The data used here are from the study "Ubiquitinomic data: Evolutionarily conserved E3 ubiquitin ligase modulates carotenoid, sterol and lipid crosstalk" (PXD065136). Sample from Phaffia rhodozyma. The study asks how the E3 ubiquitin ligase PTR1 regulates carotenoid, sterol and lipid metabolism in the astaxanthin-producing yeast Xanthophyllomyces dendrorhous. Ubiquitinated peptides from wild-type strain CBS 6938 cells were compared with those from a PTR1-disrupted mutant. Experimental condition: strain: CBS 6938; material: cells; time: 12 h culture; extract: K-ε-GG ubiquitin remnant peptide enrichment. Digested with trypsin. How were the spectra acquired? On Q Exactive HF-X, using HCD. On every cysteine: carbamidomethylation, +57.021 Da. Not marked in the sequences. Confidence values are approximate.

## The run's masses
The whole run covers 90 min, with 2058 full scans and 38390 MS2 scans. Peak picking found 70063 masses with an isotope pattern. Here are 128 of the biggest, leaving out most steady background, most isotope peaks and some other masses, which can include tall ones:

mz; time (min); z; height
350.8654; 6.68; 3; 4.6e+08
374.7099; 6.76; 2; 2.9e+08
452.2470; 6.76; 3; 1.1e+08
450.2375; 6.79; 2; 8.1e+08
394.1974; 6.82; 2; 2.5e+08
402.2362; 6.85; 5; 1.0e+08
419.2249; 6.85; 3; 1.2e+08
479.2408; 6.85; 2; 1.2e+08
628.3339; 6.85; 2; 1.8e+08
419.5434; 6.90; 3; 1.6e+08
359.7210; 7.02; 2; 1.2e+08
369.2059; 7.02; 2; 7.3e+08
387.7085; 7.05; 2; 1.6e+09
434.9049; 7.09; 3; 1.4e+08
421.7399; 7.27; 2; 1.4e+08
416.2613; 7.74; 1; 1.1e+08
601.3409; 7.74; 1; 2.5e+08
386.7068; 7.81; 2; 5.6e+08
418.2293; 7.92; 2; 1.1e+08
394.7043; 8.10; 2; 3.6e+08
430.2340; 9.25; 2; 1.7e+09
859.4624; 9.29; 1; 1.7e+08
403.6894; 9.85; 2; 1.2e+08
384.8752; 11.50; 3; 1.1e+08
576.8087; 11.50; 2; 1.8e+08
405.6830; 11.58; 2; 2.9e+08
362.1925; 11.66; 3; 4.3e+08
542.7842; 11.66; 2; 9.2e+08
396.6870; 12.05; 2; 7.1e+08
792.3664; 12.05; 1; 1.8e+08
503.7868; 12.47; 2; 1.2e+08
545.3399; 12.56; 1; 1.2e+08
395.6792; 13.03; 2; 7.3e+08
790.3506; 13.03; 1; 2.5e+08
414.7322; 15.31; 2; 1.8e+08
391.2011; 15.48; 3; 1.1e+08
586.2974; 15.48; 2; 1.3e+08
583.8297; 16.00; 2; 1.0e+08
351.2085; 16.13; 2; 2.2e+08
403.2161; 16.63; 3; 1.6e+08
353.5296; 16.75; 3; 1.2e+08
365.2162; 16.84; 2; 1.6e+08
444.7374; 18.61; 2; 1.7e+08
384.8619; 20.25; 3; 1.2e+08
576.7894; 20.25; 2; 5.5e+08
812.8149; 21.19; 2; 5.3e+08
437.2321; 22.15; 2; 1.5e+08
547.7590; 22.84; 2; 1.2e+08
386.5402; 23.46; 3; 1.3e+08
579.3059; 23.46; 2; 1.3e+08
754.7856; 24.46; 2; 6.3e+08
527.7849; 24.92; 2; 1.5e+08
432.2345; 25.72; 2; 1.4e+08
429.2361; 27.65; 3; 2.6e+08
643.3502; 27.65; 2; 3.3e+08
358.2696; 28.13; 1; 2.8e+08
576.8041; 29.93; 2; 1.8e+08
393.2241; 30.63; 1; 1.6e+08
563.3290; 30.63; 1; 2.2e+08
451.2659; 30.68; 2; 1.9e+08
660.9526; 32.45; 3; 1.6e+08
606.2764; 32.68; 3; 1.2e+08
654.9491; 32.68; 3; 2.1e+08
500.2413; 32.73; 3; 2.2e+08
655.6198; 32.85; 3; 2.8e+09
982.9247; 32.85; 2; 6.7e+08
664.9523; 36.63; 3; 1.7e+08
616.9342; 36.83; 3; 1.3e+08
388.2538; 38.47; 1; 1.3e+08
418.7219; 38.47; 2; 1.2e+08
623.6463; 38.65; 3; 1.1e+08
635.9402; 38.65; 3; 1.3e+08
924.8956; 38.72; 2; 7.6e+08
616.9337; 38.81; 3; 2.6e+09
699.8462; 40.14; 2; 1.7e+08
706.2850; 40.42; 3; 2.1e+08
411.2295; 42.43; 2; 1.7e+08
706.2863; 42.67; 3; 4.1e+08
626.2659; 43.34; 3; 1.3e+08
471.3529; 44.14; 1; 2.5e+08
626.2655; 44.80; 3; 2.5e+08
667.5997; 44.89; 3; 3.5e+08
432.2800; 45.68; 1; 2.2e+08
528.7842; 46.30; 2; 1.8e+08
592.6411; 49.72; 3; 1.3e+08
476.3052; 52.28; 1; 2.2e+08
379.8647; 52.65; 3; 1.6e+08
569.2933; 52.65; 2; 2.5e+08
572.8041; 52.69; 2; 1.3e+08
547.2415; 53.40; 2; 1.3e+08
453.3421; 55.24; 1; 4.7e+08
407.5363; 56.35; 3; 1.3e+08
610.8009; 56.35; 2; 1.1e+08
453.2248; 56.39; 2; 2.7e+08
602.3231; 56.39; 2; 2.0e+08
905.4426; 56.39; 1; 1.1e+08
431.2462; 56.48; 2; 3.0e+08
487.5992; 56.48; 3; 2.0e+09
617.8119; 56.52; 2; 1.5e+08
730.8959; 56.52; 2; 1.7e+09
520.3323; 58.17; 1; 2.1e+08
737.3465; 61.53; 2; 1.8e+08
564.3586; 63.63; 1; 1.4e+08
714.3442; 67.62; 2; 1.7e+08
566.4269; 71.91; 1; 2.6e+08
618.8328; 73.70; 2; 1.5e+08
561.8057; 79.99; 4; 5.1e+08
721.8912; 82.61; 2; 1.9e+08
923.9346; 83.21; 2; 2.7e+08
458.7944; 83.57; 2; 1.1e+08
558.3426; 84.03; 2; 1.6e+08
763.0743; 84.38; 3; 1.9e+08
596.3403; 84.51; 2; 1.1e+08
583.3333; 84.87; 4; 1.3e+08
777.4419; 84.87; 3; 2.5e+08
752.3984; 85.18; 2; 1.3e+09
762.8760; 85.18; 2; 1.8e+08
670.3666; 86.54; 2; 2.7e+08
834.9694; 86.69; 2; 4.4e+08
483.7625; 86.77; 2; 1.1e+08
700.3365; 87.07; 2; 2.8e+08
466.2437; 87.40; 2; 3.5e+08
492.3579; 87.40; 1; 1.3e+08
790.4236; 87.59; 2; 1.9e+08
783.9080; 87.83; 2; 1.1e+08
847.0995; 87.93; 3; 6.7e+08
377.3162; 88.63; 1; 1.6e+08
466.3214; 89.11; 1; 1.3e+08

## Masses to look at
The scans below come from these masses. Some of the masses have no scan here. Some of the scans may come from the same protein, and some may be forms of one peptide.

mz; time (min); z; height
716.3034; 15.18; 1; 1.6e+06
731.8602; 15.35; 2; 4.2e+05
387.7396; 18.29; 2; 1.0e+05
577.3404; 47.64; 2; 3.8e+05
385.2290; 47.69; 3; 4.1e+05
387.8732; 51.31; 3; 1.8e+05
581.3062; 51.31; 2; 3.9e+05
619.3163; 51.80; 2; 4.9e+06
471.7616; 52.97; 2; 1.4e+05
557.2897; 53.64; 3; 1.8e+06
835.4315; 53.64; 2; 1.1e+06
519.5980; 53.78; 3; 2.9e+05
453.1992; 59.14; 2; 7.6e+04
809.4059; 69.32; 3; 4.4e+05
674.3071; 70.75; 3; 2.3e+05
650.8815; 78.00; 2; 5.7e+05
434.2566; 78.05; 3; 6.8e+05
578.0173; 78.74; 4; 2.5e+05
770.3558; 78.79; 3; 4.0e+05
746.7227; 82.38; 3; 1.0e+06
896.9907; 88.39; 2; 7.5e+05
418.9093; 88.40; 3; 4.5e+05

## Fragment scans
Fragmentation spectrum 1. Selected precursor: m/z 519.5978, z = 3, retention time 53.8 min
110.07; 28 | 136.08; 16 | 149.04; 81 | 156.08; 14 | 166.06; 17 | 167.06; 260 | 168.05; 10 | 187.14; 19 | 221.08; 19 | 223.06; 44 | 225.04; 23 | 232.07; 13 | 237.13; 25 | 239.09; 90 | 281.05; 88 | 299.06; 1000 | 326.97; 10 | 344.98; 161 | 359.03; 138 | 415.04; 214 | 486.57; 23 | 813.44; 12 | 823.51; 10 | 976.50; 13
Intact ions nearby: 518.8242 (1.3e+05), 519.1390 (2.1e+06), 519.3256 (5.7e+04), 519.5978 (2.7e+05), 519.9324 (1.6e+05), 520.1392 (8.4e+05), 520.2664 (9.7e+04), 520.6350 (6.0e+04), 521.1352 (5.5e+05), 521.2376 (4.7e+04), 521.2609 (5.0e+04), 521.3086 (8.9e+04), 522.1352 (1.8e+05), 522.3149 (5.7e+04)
Matches:
1) VHACLYFVRPTGH (prob. 85%)
Source protein: Probable cdc12-septin (A0A0F7SNR8, Phaffia rhodozyma)
Fragment matches:
110.07 imm(H)
136.08 imm(Y)
156.08 y1
237.13 b2
486.57 y12 3+
813.44 y7
976.50 y8

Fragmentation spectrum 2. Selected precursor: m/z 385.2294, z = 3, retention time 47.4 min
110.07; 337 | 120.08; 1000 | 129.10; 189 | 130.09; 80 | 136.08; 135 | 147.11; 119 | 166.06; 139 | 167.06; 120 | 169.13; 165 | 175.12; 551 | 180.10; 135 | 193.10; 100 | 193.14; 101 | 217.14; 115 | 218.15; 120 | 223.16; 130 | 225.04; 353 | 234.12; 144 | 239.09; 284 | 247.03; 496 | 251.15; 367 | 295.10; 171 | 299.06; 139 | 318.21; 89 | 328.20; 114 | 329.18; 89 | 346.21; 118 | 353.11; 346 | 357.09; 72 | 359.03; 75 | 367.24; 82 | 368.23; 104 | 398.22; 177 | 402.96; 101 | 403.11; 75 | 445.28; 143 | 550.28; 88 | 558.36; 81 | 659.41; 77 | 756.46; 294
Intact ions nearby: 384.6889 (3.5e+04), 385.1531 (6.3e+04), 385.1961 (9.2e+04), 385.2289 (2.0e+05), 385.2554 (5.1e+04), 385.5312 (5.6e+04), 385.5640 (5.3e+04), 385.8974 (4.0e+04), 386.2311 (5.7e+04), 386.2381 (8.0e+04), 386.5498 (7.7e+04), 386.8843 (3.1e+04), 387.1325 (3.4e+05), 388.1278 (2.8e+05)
Matches:
1) FLHPTLVQAK (prob. 99%)
Source protein: ATP-dependent RNA helicase DBP9 (A0A0F7SLI6, Phaffia rhodozyma)
Fragment matches:
110.07 imm(H)
120.08 imm(F)
129.10 y1-H2O
130.09 y1-NH3
147.11 y1
218.15 y2
328.20 y3-H2O
329.18 y3-NH3
346.21 y3
398.22 b3
445.28 y4
558.36 y5
659.41 y6
756.46 y7

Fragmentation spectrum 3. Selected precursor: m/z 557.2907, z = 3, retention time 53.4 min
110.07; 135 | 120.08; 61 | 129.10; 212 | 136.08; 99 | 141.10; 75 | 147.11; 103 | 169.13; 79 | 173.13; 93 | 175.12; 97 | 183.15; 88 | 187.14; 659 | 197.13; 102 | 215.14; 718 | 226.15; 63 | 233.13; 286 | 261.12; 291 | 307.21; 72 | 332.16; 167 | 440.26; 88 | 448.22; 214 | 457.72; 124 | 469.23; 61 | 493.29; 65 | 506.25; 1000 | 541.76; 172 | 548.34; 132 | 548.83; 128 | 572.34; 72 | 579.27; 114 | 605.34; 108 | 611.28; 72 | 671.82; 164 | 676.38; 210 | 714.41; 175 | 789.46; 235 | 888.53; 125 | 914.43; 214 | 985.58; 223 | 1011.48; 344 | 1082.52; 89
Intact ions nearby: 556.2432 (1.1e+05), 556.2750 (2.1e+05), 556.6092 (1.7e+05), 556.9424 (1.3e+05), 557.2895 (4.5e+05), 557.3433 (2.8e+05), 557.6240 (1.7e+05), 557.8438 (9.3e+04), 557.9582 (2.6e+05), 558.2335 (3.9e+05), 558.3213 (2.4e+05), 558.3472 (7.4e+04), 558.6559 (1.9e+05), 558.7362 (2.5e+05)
Matches:
1) TLLPYAPPTHSTSER (prob. 99%)
Source protein: RNA-binding protein (RRM superfamily) (A0A0F7SJ55, Phaffia rhodozyma)
Fragment matches:
110.07 imm(H)
136.08 imm(Y)
175.12 y1
187.14 a2
197.13 b2-H2O
215.14 b2
233.13 int. PY-CO
261.12 int. PY
332.16 int. PYA
448.22 y12 3+
457.72 y8 2+
506.25 y9 2+
541.76 y10 2+
579.27 y5
611.28 int. PTHSTS
671.82 y12 2+
914.43 y8
1011.48 y9
1082.52 y10
Looks chimeric with: KPVIAFVPSR, charge 2, m/z 557.34; its peaks: b2 226.15, y5 605.34, y6 676.38, y7 789.46, y8 888.53, y9 985.58

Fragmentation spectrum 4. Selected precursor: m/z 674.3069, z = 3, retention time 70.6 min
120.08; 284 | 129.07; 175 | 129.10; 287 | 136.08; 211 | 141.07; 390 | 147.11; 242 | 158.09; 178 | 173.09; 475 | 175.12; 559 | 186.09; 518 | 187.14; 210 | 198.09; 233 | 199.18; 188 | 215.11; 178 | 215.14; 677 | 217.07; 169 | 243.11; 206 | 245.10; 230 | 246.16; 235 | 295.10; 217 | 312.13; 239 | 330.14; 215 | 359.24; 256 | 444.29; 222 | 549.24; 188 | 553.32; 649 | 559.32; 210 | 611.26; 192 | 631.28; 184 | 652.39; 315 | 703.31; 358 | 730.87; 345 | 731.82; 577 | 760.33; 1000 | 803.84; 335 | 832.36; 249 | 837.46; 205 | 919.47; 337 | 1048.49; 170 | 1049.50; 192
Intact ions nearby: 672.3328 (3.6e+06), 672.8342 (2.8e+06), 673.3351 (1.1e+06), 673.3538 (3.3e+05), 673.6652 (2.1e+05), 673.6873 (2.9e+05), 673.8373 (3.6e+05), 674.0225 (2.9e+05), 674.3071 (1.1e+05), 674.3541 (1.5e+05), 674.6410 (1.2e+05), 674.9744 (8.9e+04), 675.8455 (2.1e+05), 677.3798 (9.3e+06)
Matches: no reliable match

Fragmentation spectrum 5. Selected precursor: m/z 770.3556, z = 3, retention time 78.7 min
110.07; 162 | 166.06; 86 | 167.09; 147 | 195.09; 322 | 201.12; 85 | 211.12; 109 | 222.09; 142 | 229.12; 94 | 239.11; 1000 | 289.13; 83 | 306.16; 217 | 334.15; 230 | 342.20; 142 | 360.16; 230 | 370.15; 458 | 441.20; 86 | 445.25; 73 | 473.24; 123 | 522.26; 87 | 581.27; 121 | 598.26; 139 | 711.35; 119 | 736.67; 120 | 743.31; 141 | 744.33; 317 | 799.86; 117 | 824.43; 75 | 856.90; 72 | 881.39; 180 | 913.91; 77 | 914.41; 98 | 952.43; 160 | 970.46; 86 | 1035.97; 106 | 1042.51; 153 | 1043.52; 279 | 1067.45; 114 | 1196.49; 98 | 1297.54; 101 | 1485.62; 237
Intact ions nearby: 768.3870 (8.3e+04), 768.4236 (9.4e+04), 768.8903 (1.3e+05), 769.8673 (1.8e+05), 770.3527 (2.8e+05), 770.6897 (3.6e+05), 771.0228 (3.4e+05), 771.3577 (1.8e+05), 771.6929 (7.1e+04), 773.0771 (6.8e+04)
Matches:
1) THMLDLISTTEDAHYENYR (prob. 99%)
Source protein: Probable cdc12-septin (A0A0F7SNR8, Phaffia rhodozyma)
Fragment matches:
110.07 imm(H)
201.12 int. IS
211.12 a2
229.12 int. LD
239.11 b2
342.20 int. LDL
360.16 int. MLD
370.15 b3
441.20 y6 2+
473.24 int. MLDL
581.27 y4
598.26 b5
711.35 b6
736.67 y18 3+
743.31 y12 2+
744.33 y5
799.86 y13 2+
824.43 b7
881.39 y6
913.91 y15 2+
914.41 y15 2+ isotope
952.43 y7
970.46 y16 2+
1035.97 y17 2+
1067.45 y8
1196.49 y9
1297.54 y10
1485.62 y12

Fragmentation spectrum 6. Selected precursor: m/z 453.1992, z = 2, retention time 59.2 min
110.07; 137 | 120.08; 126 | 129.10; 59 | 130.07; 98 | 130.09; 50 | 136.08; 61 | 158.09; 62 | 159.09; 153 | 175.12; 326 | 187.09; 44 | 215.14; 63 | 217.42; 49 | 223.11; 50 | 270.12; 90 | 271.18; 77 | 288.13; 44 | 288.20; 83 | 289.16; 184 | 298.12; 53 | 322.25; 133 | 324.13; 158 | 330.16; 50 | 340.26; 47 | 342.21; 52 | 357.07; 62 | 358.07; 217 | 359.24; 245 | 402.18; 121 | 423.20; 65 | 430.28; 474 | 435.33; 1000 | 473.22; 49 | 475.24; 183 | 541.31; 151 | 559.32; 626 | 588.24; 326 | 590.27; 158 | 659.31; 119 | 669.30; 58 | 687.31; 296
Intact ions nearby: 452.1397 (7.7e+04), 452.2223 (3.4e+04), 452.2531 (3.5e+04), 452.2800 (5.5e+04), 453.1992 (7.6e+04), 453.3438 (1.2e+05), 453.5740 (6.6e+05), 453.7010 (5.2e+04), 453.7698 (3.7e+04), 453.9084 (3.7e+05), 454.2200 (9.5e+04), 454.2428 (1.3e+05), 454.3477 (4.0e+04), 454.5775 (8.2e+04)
Matches:
1) EWDWGGR (prob. 90%)
Source protein: ATP-dependent RNA helicase DBP9 (A0A0F7SLI6, Phaffia rhodozyma)
Fragment matches:
158.09 y1-NH3
159.09 imm(W)
175.12 y1
288.13 a2
289.16 y3
298.12 b2-H2O
475.24 y4
590.27 y5

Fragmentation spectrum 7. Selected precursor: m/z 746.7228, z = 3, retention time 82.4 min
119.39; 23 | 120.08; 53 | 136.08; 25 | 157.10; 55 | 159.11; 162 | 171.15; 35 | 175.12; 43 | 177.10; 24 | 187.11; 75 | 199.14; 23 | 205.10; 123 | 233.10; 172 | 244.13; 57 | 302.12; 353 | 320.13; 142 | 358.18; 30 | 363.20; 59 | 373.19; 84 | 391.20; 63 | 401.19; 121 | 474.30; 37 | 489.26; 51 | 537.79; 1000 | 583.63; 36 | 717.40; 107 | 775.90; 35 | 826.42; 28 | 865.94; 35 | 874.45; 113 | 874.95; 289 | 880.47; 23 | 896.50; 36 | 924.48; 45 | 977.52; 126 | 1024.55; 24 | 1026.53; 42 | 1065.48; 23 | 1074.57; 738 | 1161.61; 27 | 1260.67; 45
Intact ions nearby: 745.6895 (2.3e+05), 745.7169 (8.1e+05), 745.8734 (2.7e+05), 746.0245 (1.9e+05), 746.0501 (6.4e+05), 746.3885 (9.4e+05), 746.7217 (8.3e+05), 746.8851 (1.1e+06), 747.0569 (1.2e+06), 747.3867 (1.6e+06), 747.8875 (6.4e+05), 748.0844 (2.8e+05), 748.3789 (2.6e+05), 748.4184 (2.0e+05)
Matches:
1) SVGFVPTMGSLHQGHLDLVSR at M+1 (prob. 90%)
Source protein: Pantoate--beta-alanine ligase (A0A0F7SSL7, Phaffia rhodozyma)
Fragment matches:
120.08 imm(F)
159.11 a2
175.12 y1
187.11 b2
244.13 b3
363.20 a4
373.19 b4-H2O
391.20 b4
474.30 y4
865.94 y16-NH3 2+
874.45 y16 2+
874.95 y16 2+ isotope
896.50 y8
1024.55 y9
1161.61 y10

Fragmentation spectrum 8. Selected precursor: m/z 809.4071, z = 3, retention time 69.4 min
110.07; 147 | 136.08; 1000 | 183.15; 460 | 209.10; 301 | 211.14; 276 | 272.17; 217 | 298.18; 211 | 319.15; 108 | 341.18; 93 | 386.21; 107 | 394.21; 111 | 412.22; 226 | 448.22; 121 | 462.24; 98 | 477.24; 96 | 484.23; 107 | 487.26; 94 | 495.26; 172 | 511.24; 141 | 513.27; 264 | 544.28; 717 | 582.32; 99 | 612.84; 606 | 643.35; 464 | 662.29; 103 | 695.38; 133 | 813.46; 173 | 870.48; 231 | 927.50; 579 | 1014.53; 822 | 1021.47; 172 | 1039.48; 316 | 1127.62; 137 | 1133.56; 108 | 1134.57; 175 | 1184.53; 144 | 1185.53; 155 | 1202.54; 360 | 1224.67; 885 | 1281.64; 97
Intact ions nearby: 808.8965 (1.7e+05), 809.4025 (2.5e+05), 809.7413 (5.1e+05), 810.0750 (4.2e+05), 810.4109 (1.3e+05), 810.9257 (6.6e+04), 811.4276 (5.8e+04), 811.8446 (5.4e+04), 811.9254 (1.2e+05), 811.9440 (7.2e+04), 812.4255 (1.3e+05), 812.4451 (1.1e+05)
Matches:
1) TPAAATPGGNGSGYPLSGGGLVGTNPR (prob. 99%)
Source protein: Predicted transcriptional regulator (A0A0F7SVQ9, Phaffia rhodozyma)
Fragment matches:
136.08 imm(Y)
183.15 int. PL-CO
211.14 int. PL
272.17 y2
298.18 int. PLS
341.18 b4
386.21 y3
394.21 b5-H2O
412.22 b5
487.26 y4
495.26 b6-H2O
513.27 b6
544.28 y5
612.84 y13 2+
643.35 y6
813.46 y8
870.48 y9
927.50 y10
1014.53 y11
1021.47 b13-H2O
1039.48 b13
1127.62 y12
1184.53 b14-H2O
1185.53 b14-NH3
1202.54 b14
1224.67 y13

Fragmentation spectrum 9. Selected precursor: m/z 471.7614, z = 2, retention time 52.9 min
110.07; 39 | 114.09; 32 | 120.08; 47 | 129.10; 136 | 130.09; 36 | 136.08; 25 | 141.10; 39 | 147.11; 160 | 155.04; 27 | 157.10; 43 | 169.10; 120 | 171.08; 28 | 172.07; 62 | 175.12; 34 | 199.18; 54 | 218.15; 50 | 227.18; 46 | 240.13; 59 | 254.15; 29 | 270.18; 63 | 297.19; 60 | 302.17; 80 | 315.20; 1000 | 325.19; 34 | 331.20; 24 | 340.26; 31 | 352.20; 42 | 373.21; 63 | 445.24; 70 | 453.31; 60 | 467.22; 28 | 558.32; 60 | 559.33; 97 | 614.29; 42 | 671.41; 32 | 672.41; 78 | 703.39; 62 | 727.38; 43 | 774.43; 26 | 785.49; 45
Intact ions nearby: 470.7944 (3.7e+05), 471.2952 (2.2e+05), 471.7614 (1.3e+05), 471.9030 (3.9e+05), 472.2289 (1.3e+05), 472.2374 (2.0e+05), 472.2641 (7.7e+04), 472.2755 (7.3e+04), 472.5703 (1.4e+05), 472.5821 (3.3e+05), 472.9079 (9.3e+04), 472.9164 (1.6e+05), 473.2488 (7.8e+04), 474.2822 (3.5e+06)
Matches:
1) APAPGGLFGR (prob. 90%)
Source protein: RNA-binding protein (RRM superfamily) (A0A0F7SJ55, Phaffia rhodozyma)
Fragment matches:
120.08 imm(F)
141.10 a2
169.10 b2
175.12 y1
240.13 b3
352.20 y7 2+
703.39 y7
774.43 y8

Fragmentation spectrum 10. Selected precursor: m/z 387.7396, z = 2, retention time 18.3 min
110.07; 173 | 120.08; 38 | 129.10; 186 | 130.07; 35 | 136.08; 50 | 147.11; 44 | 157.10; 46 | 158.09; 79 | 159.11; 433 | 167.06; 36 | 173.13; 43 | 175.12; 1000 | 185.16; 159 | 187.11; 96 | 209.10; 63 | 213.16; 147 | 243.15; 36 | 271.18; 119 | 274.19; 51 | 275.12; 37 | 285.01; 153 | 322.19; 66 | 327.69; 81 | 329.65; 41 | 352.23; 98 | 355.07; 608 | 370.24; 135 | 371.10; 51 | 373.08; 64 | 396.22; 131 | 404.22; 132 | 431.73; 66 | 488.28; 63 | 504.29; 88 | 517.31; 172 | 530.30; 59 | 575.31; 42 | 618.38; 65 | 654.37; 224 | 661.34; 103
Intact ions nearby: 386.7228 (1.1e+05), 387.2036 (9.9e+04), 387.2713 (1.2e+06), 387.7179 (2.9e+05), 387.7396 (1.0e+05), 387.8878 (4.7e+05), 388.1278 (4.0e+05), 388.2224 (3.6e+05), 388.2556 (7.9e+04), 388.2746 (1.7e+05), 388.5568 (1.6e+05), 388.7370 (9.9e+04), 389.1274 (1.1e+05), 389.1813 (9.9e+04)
Matches:
1) GVATVVTK (prob. 90%)
Source protein: Pantoate--beta-alanine ligase (A0A0F7SSL7, Phaffia rhodozyma)
Fragment matches:
129.10 a2
147.11 y1
157.10 b2
618.38 y6

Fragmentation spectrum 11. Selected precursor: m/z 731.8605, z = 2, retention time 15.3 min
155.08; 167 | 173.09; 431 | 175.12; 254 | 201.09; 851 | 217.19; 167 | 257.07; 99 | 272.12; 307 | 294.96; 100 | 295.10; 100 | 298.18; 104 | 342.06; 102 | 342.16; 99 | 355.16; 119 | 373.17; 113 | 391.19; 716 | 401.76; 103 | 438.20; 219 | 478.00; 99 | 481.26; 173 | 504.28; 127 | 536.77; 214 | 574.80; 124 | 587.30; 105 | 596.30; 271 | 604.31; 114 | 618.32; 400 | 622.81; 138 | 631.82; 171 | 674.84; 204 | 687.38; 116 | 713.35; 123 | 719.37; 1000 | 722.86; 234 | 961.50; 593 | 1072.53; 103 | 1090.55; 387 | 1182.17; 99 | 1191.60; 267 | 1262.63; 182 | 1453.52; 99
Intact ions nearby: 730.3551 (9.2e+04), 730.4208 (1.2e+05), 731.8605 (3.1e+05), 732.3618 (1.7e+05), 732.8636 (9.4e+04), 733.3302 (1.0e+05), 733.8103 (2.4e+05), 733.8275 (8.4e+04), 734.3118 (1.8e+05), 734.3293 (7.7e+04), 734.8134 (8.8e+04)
Matches:
1) AEATEK[GG]TNISER (prob. 99%)
Source protein: Predicted transcriptional regulator (A0A0F7SVQ9, Phaffia rhodozyma)
Fragment matches:
173.09 a2
175.12 y1
201.09 b2
272.12 b3
355.16 b4-H2O
373.17 b4
391.19 y3
481.26 y7 2+
504.28 y4
536.77 b9 2+
587.30 y9-H2O 2+
596.30 y9 2+
618.32 y5
622.81 y10-H2O 2+
631.82 y10 2+
719.37 y6
722.86 p-H2O 2+
961.50 y7
1072.53 b9
1090.55 y8
1191.60 y9
1262.63 y10

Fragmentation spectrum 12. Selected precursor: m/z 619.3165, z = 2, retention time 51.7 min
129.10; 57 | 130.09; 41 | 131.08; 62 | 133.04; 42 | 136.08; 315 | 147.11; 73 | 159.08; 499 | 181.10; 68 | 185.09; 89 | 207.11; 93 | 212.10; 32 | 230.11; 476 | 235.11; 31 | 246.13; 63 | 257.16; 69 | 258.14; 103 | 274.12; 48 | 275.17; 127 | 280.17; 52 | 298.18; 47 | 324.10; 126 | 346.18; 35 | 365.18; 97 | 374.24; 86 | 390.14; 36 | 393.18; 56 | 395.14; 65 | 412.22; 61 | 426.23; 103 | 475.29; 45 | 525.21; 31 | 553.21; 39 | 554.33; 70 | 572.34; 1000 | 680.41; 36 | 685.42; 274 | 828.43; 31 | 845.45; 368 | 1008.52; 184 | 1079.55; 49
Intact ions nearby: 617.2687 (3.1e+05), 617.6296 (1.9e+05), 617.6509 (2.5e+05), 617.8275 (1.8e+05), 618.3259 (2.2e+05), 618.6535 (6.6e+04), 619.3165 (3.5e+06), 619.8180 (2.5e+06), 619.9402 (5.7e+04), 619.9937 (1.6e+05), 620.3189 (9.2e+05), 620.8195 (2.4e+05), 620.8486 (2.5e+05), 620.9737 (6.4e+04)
Matches:
1) TGAYCIPTVQK (prob. 99%)
Source protein: ATP-dependent RNA helicase DBP9 (A0A0F7SLI6, Phaffia rhodozyma)
Fragment matches:
129.10 y1-H2O
130.09 y1-NH3
131.08 a2
133.04 imm(C(cam))
136.08 imm(Y)
147.11 y1
159.08 b2
207.11 int. AY-CO
212.10 b3-H2O
230.11 b3
235.11 int. AY
246.13 int. CI-CO
257.16 y2-H2O
258.14 y2-NH3
274.12 int. CI
275.17 y2
280.17 int. PTV-H2O
298.18 int. PTV
324.10 int. YC
365.18 a4
374.24 y3
393.18 b4
395.14 int. AYC
426.23 int. PTVQ
475.29 y4
525.21 a5
553.21 b5
554.33 y5-H2O
572.34 y5
685.42 y6
828.43 y7-NH3
845.45 y7
1008.52 y8
1079.55 y9

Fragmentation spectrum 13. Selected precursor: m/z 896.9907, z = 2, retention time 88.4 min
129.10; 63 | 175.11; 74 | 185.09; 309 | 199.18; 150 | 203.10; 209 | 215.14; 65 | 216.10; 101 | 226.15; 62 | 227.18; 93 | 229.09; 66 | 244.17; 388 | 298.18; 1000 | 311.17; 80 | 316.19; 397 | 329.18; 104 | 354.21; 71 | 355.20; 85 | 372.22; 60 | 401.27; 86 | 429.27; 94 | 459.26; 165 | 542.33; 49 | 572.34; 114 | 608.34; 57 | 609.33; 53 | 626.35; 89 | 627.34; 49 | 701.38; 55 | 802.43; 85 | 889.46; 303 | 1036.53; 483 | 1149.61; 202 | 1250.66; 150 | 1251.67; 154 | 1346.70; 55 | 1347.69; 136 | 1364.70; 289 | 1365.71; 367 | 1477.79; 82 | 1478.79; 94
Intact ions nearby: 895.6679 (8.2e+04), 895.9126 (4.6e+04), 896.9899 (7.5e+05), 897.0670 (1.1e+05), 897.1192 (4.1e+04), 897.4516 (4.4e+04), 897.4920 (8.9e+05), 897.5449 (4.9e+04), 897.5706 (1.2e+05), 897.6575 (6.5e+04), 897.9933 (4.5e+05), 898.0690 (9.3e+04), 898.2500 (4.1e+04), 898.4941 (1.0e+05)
Matches:
1) TTLINTLFSTELSQPK (prob. 99%)
Source protein: Probable cdc12-septin (A0A0F7SNR8, Phaffia rhodozyma)
Fragment matches:
129.10 y1-H2O
175.11 a2
185.09 b2-H2O
199.18 int. LI-CO
203.10 b2
215.14 int. TL
216.10 int. NT
226.15 y2-H2O
227.18 int. LI
244.17 y2
298.18 b3-H2O
311.17 int. INT-H2O
316.19 b3
329.18 int. INT
354.21 y3-H2O
355.20 y3-NH3
372.22 y3
401.27 a4
429.27 b4
459.26 y4
572.34 y5
626.35 b6-H2O
627.34 b6-NH3
701.38 y6
802.43 y7
889.46 y8
1036.53 y9
1149.61 y10
1250.66 y11
1251.67 y11 isotope
1346.70 y12-H2O
1364.70 y12
1365.71 y12 isotope
1477.79 y13
1478.79 y13 isotope

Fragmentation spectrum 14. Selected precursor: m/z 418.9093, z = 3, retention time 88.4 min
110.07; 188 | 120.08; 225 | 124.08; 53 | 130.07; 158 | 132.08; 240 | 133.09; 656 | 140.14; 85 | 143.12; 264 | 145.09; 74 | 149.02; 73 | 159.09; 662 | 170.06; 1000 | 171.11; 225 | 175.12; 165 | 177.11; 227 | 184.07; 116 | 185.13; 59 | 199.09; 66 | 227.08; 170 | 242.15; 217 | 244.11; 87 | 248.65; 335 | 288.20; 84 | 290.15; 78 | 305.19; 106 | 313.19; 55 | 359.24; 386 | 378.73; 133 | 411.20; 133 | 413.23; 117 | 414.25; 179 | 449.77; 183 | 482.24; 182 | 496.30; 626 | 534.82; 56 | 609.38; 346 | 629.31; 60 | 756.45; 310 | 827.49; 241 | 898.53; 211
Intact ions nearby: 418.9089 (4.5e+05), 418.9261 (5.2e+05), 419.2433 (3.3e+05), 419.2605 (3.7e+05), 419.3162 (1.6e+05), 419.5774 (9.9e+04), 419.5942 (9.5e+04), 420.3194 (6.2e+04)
Matches:
1) WGLAAFLHAIR (prob. 99%)
Source protein: Predicted transcriptional regulator (A0A0F7SVQ9, Phaffia rhodozyma)
Fragment matches:
110.07 imm(H)
120.08 imm(F)
143.12 int. GL-CO
159.09 imm(W)
171.11 int. GL
175.12 y1
185.13 int. LA
242.15 int. GLA
244.11 b2
248.65 y4 2+
288.20 y2
290.15 int. AAF
305.19 y5 2+
313.19 int. GLAA
359.24 y3
378.73 y6 2+
413.23 p-NH3 3+
414.25 y7 2+
449.77 y8 2+
496.30 y4
534.82 y10 2+
609.38 y5
756.45 y6
827.49 y7
898.53 y8

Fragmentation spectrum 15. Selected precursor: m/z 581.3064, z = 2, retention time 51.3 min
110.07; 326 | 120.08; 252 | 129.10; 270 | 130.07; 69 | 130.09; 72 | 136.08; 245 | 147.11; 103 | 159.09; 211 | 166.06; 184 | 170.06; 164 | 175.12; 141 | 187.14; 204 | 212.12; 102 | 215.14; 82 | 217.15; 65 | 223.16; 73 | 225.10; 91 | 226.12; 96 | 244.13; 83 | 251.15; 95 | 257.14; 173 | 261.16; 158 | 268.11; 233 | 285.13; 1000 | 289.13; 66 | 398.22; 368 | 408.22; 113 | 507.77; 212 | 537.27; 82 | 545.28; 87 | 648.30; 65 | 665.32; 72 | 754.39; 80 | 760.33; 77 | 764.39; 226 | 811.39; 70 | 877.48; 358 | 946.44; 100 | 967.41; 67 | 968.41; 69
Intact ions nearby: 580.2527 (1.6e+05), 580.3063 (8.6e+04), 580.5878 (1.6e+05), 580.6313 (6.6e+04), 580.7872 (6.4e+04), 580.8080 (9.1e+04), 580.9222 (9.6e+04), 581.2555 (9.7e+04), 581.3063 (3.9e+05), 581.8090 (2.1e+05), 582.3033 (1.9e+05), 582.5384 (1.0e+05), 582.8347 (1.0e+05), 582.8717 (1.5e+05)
Matches:
1) FHIVQEFNK (prob. 99%)
Source protein: ATP-dependent RNA helicase DBP9 (A0A0F7SLI6, Phaffia rhodozyma)
Fragment matches:
110.07 imm(H)
120.08 imm(F)
129.10 y1-H2O
130.09 y1-NH3
147.11 y1
223.16 int. HI-CO
244.13 y2-NH3
251.15 int. HI
257.14 a2
261.16 y2
285.13 b2
398.22 b3
408.22 y3
507.77 y8 2+
537.27 y4
648.30 y5-NH3
665.32 y5
754.39 b6
764.39 y6
877.48 y7

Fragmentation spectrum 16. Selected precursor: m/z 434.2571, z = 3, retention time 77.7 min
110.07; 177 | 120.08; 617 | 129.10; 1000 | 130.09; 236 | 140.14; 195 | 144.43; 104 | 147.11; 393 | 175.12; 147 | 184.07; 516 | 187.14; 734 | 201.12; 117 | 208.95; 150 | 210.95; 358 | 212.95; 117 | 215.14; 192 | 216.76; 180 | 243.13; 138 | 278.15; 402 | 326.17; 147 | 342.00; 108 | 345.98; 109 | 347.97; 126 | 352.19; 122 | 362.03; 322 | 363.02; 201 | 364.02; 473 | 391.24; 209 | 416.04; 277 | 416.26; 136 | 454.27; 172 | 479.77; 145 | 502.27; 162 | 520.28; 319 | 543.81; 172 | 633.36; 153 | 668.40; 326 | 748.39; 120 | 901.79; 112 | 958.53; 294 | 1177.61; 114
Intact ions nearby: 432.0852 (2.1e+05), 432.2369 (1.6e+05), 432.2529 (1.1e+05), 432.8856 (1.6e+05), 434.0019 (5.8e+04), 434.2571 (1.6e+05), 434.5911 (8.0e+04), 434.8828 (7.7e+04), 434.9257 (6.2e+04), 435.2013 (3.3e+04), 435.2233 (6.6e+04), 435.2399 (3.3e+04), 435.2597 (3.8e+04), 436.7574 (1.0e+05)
Matches:
1) TLKPLDIEIMK (prob. 99%)
Source protein: Probable cdc12-septin (A0A0F7SNR8, Phaffia rhodozyma)
Fragment matches:
129.10 y1-H2O
130.09 y1-NH3
147.11 y1
187.14 a2
215.14 b2
278.15 y2
326.17 int. PLD
391.24 y3
454.27 int. KPLD
479.77 y8 2+
502.27 y4-H2O
520.28 y4
543.81 y9 2+
633.36 y5
668.40 b6
748.39 y6
958.53 y8

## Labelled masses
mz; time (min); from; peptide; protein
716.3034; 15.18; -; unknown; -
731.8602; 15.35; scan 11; AEATEK[GG]TNISER; Predicted transcriptional regulator (A0A0F7SVQ9)
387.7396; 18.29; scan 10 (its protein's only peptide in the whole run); GVATVVTK; Pantoate--beta-alanine ligase (A0A0F7SSL7) (rests on one peptide)
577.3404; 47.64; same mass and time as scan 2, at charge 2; FLHPTLVQAK; ATP-dependent RNA helicase DBP9 (A0A0F7SLI6)
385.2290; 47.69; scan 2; FLHPTLVQAK; ATP-dependent RNA helicase DBP9 (A0A0F7SLI6)
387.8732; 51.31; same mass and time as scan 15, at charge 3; FHIVQEFNK; ATP-dependent RNA helicase DBP9 (A0A0F7SLI6)
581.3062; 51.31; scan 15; FHIVQEFNK; ATP-dependent RNA helicase DBP9 (A0A0F7SLI6)
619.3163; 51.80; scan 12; TGAYCIPTVQK; ATP-dependent RNA helicase DBP9 (A0A0F7SLI6)
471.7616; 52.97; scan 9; APAPGGLFGR; RNA-binding protein (RRM superfamily) (A0A0F7SJ55)
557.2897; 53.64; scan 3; TLLPYAPPTHSTSER; RNA-binding protein (RRM superfamily) (A0A0F7SJ55)
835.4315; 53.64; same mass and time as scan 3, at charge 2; TLLPYAPPTHSTSER; RNA-binding protein (RRM superfamily) (A0A0F7SJ55)
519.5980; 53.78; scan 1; VHACLYFVRPTGH; Probable cdc12-septin (A0A0F7SNR8)
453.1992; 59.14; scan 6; EWDWGGR; ATP-dependent RNA helicase DBP9 (A0A0F7SLI6)
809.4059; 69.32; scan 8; TPAAATPGGNGSGYPLSGGGLVGTNPR; Predicted transcriptional regulator (A0A0F7SVQ9)
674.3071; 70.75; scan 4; unknown; -
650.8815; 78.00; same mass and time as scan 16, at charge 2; TLKPLDIEIMK; Probable cdc12-septin (A0A0F7SNR8)
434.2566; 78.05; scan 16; TLKPLDIEIMK; Probable cdc12-septin (A0A0F7SNR8)
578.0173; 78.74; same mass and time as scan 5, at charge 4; THMLDLISTTEDAHYENYR; Probable cdc12-septin (A0A0F7SNR8)
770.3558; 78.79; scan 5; THMLDLISTTEDAHYENYR; Probable cdc12-septin (A0A0F7SNR8)
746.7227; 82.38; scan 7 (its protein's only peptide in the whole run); SVGFVPTMGSLHQGHLDLVSR at M+1; Pantoate--beta-alanine ligase (A0A0F7SSL7) (rests on one peptide)
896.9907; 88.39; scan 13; TTLINTLFSTELSQPK; Probable cdc12-septin (A0A0F7SNR8)
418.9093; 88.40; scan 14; WGLAAFLHAIR; Predicted transcriptional regulator (A0A0F7SVQ9)

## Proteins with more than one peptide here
- Scans 1, 5, 13 and 16: 4 peptides of Probable cdc12-septin (A0A0F7SNR8, Phaffia rhodozyma). These scans cover residues 44-59, 140-163 and 276-294 of its 385 residues.
- Scans 2, 6, 12 and 15: 4 peptides of ATP-dependent RNA helicase DBP9 (A0A0F7SLI6, Phaffia rhodozyma). These scans cover residues 30-39, 61-71, 304-312 and 501-507 of its 674 residues.
- Scans 3 and 9: 2 peptides of RNA-binding protein (RRM superfamily) (A0A0F7SJ55, Phaffia rhodozyma). These scans cover residues 38-52 and 272-281 of its 357 residues.
- Scans 7 and 10: 2 peptides of Pantoate--beta-alanine ligase (A0A0F7SSL7, Phaffia rhodozyma). These scans cover residues 41-61 and 178-185 of its 364 residues.
- Scans 8, 11 and 14: 3 peptides of Predicted transcriptional regulator (A0A0F7SVQ9, Phaffia rhodozyma). These scans cover residues 347-373, 680-690 and 807-818 of its 935 residues.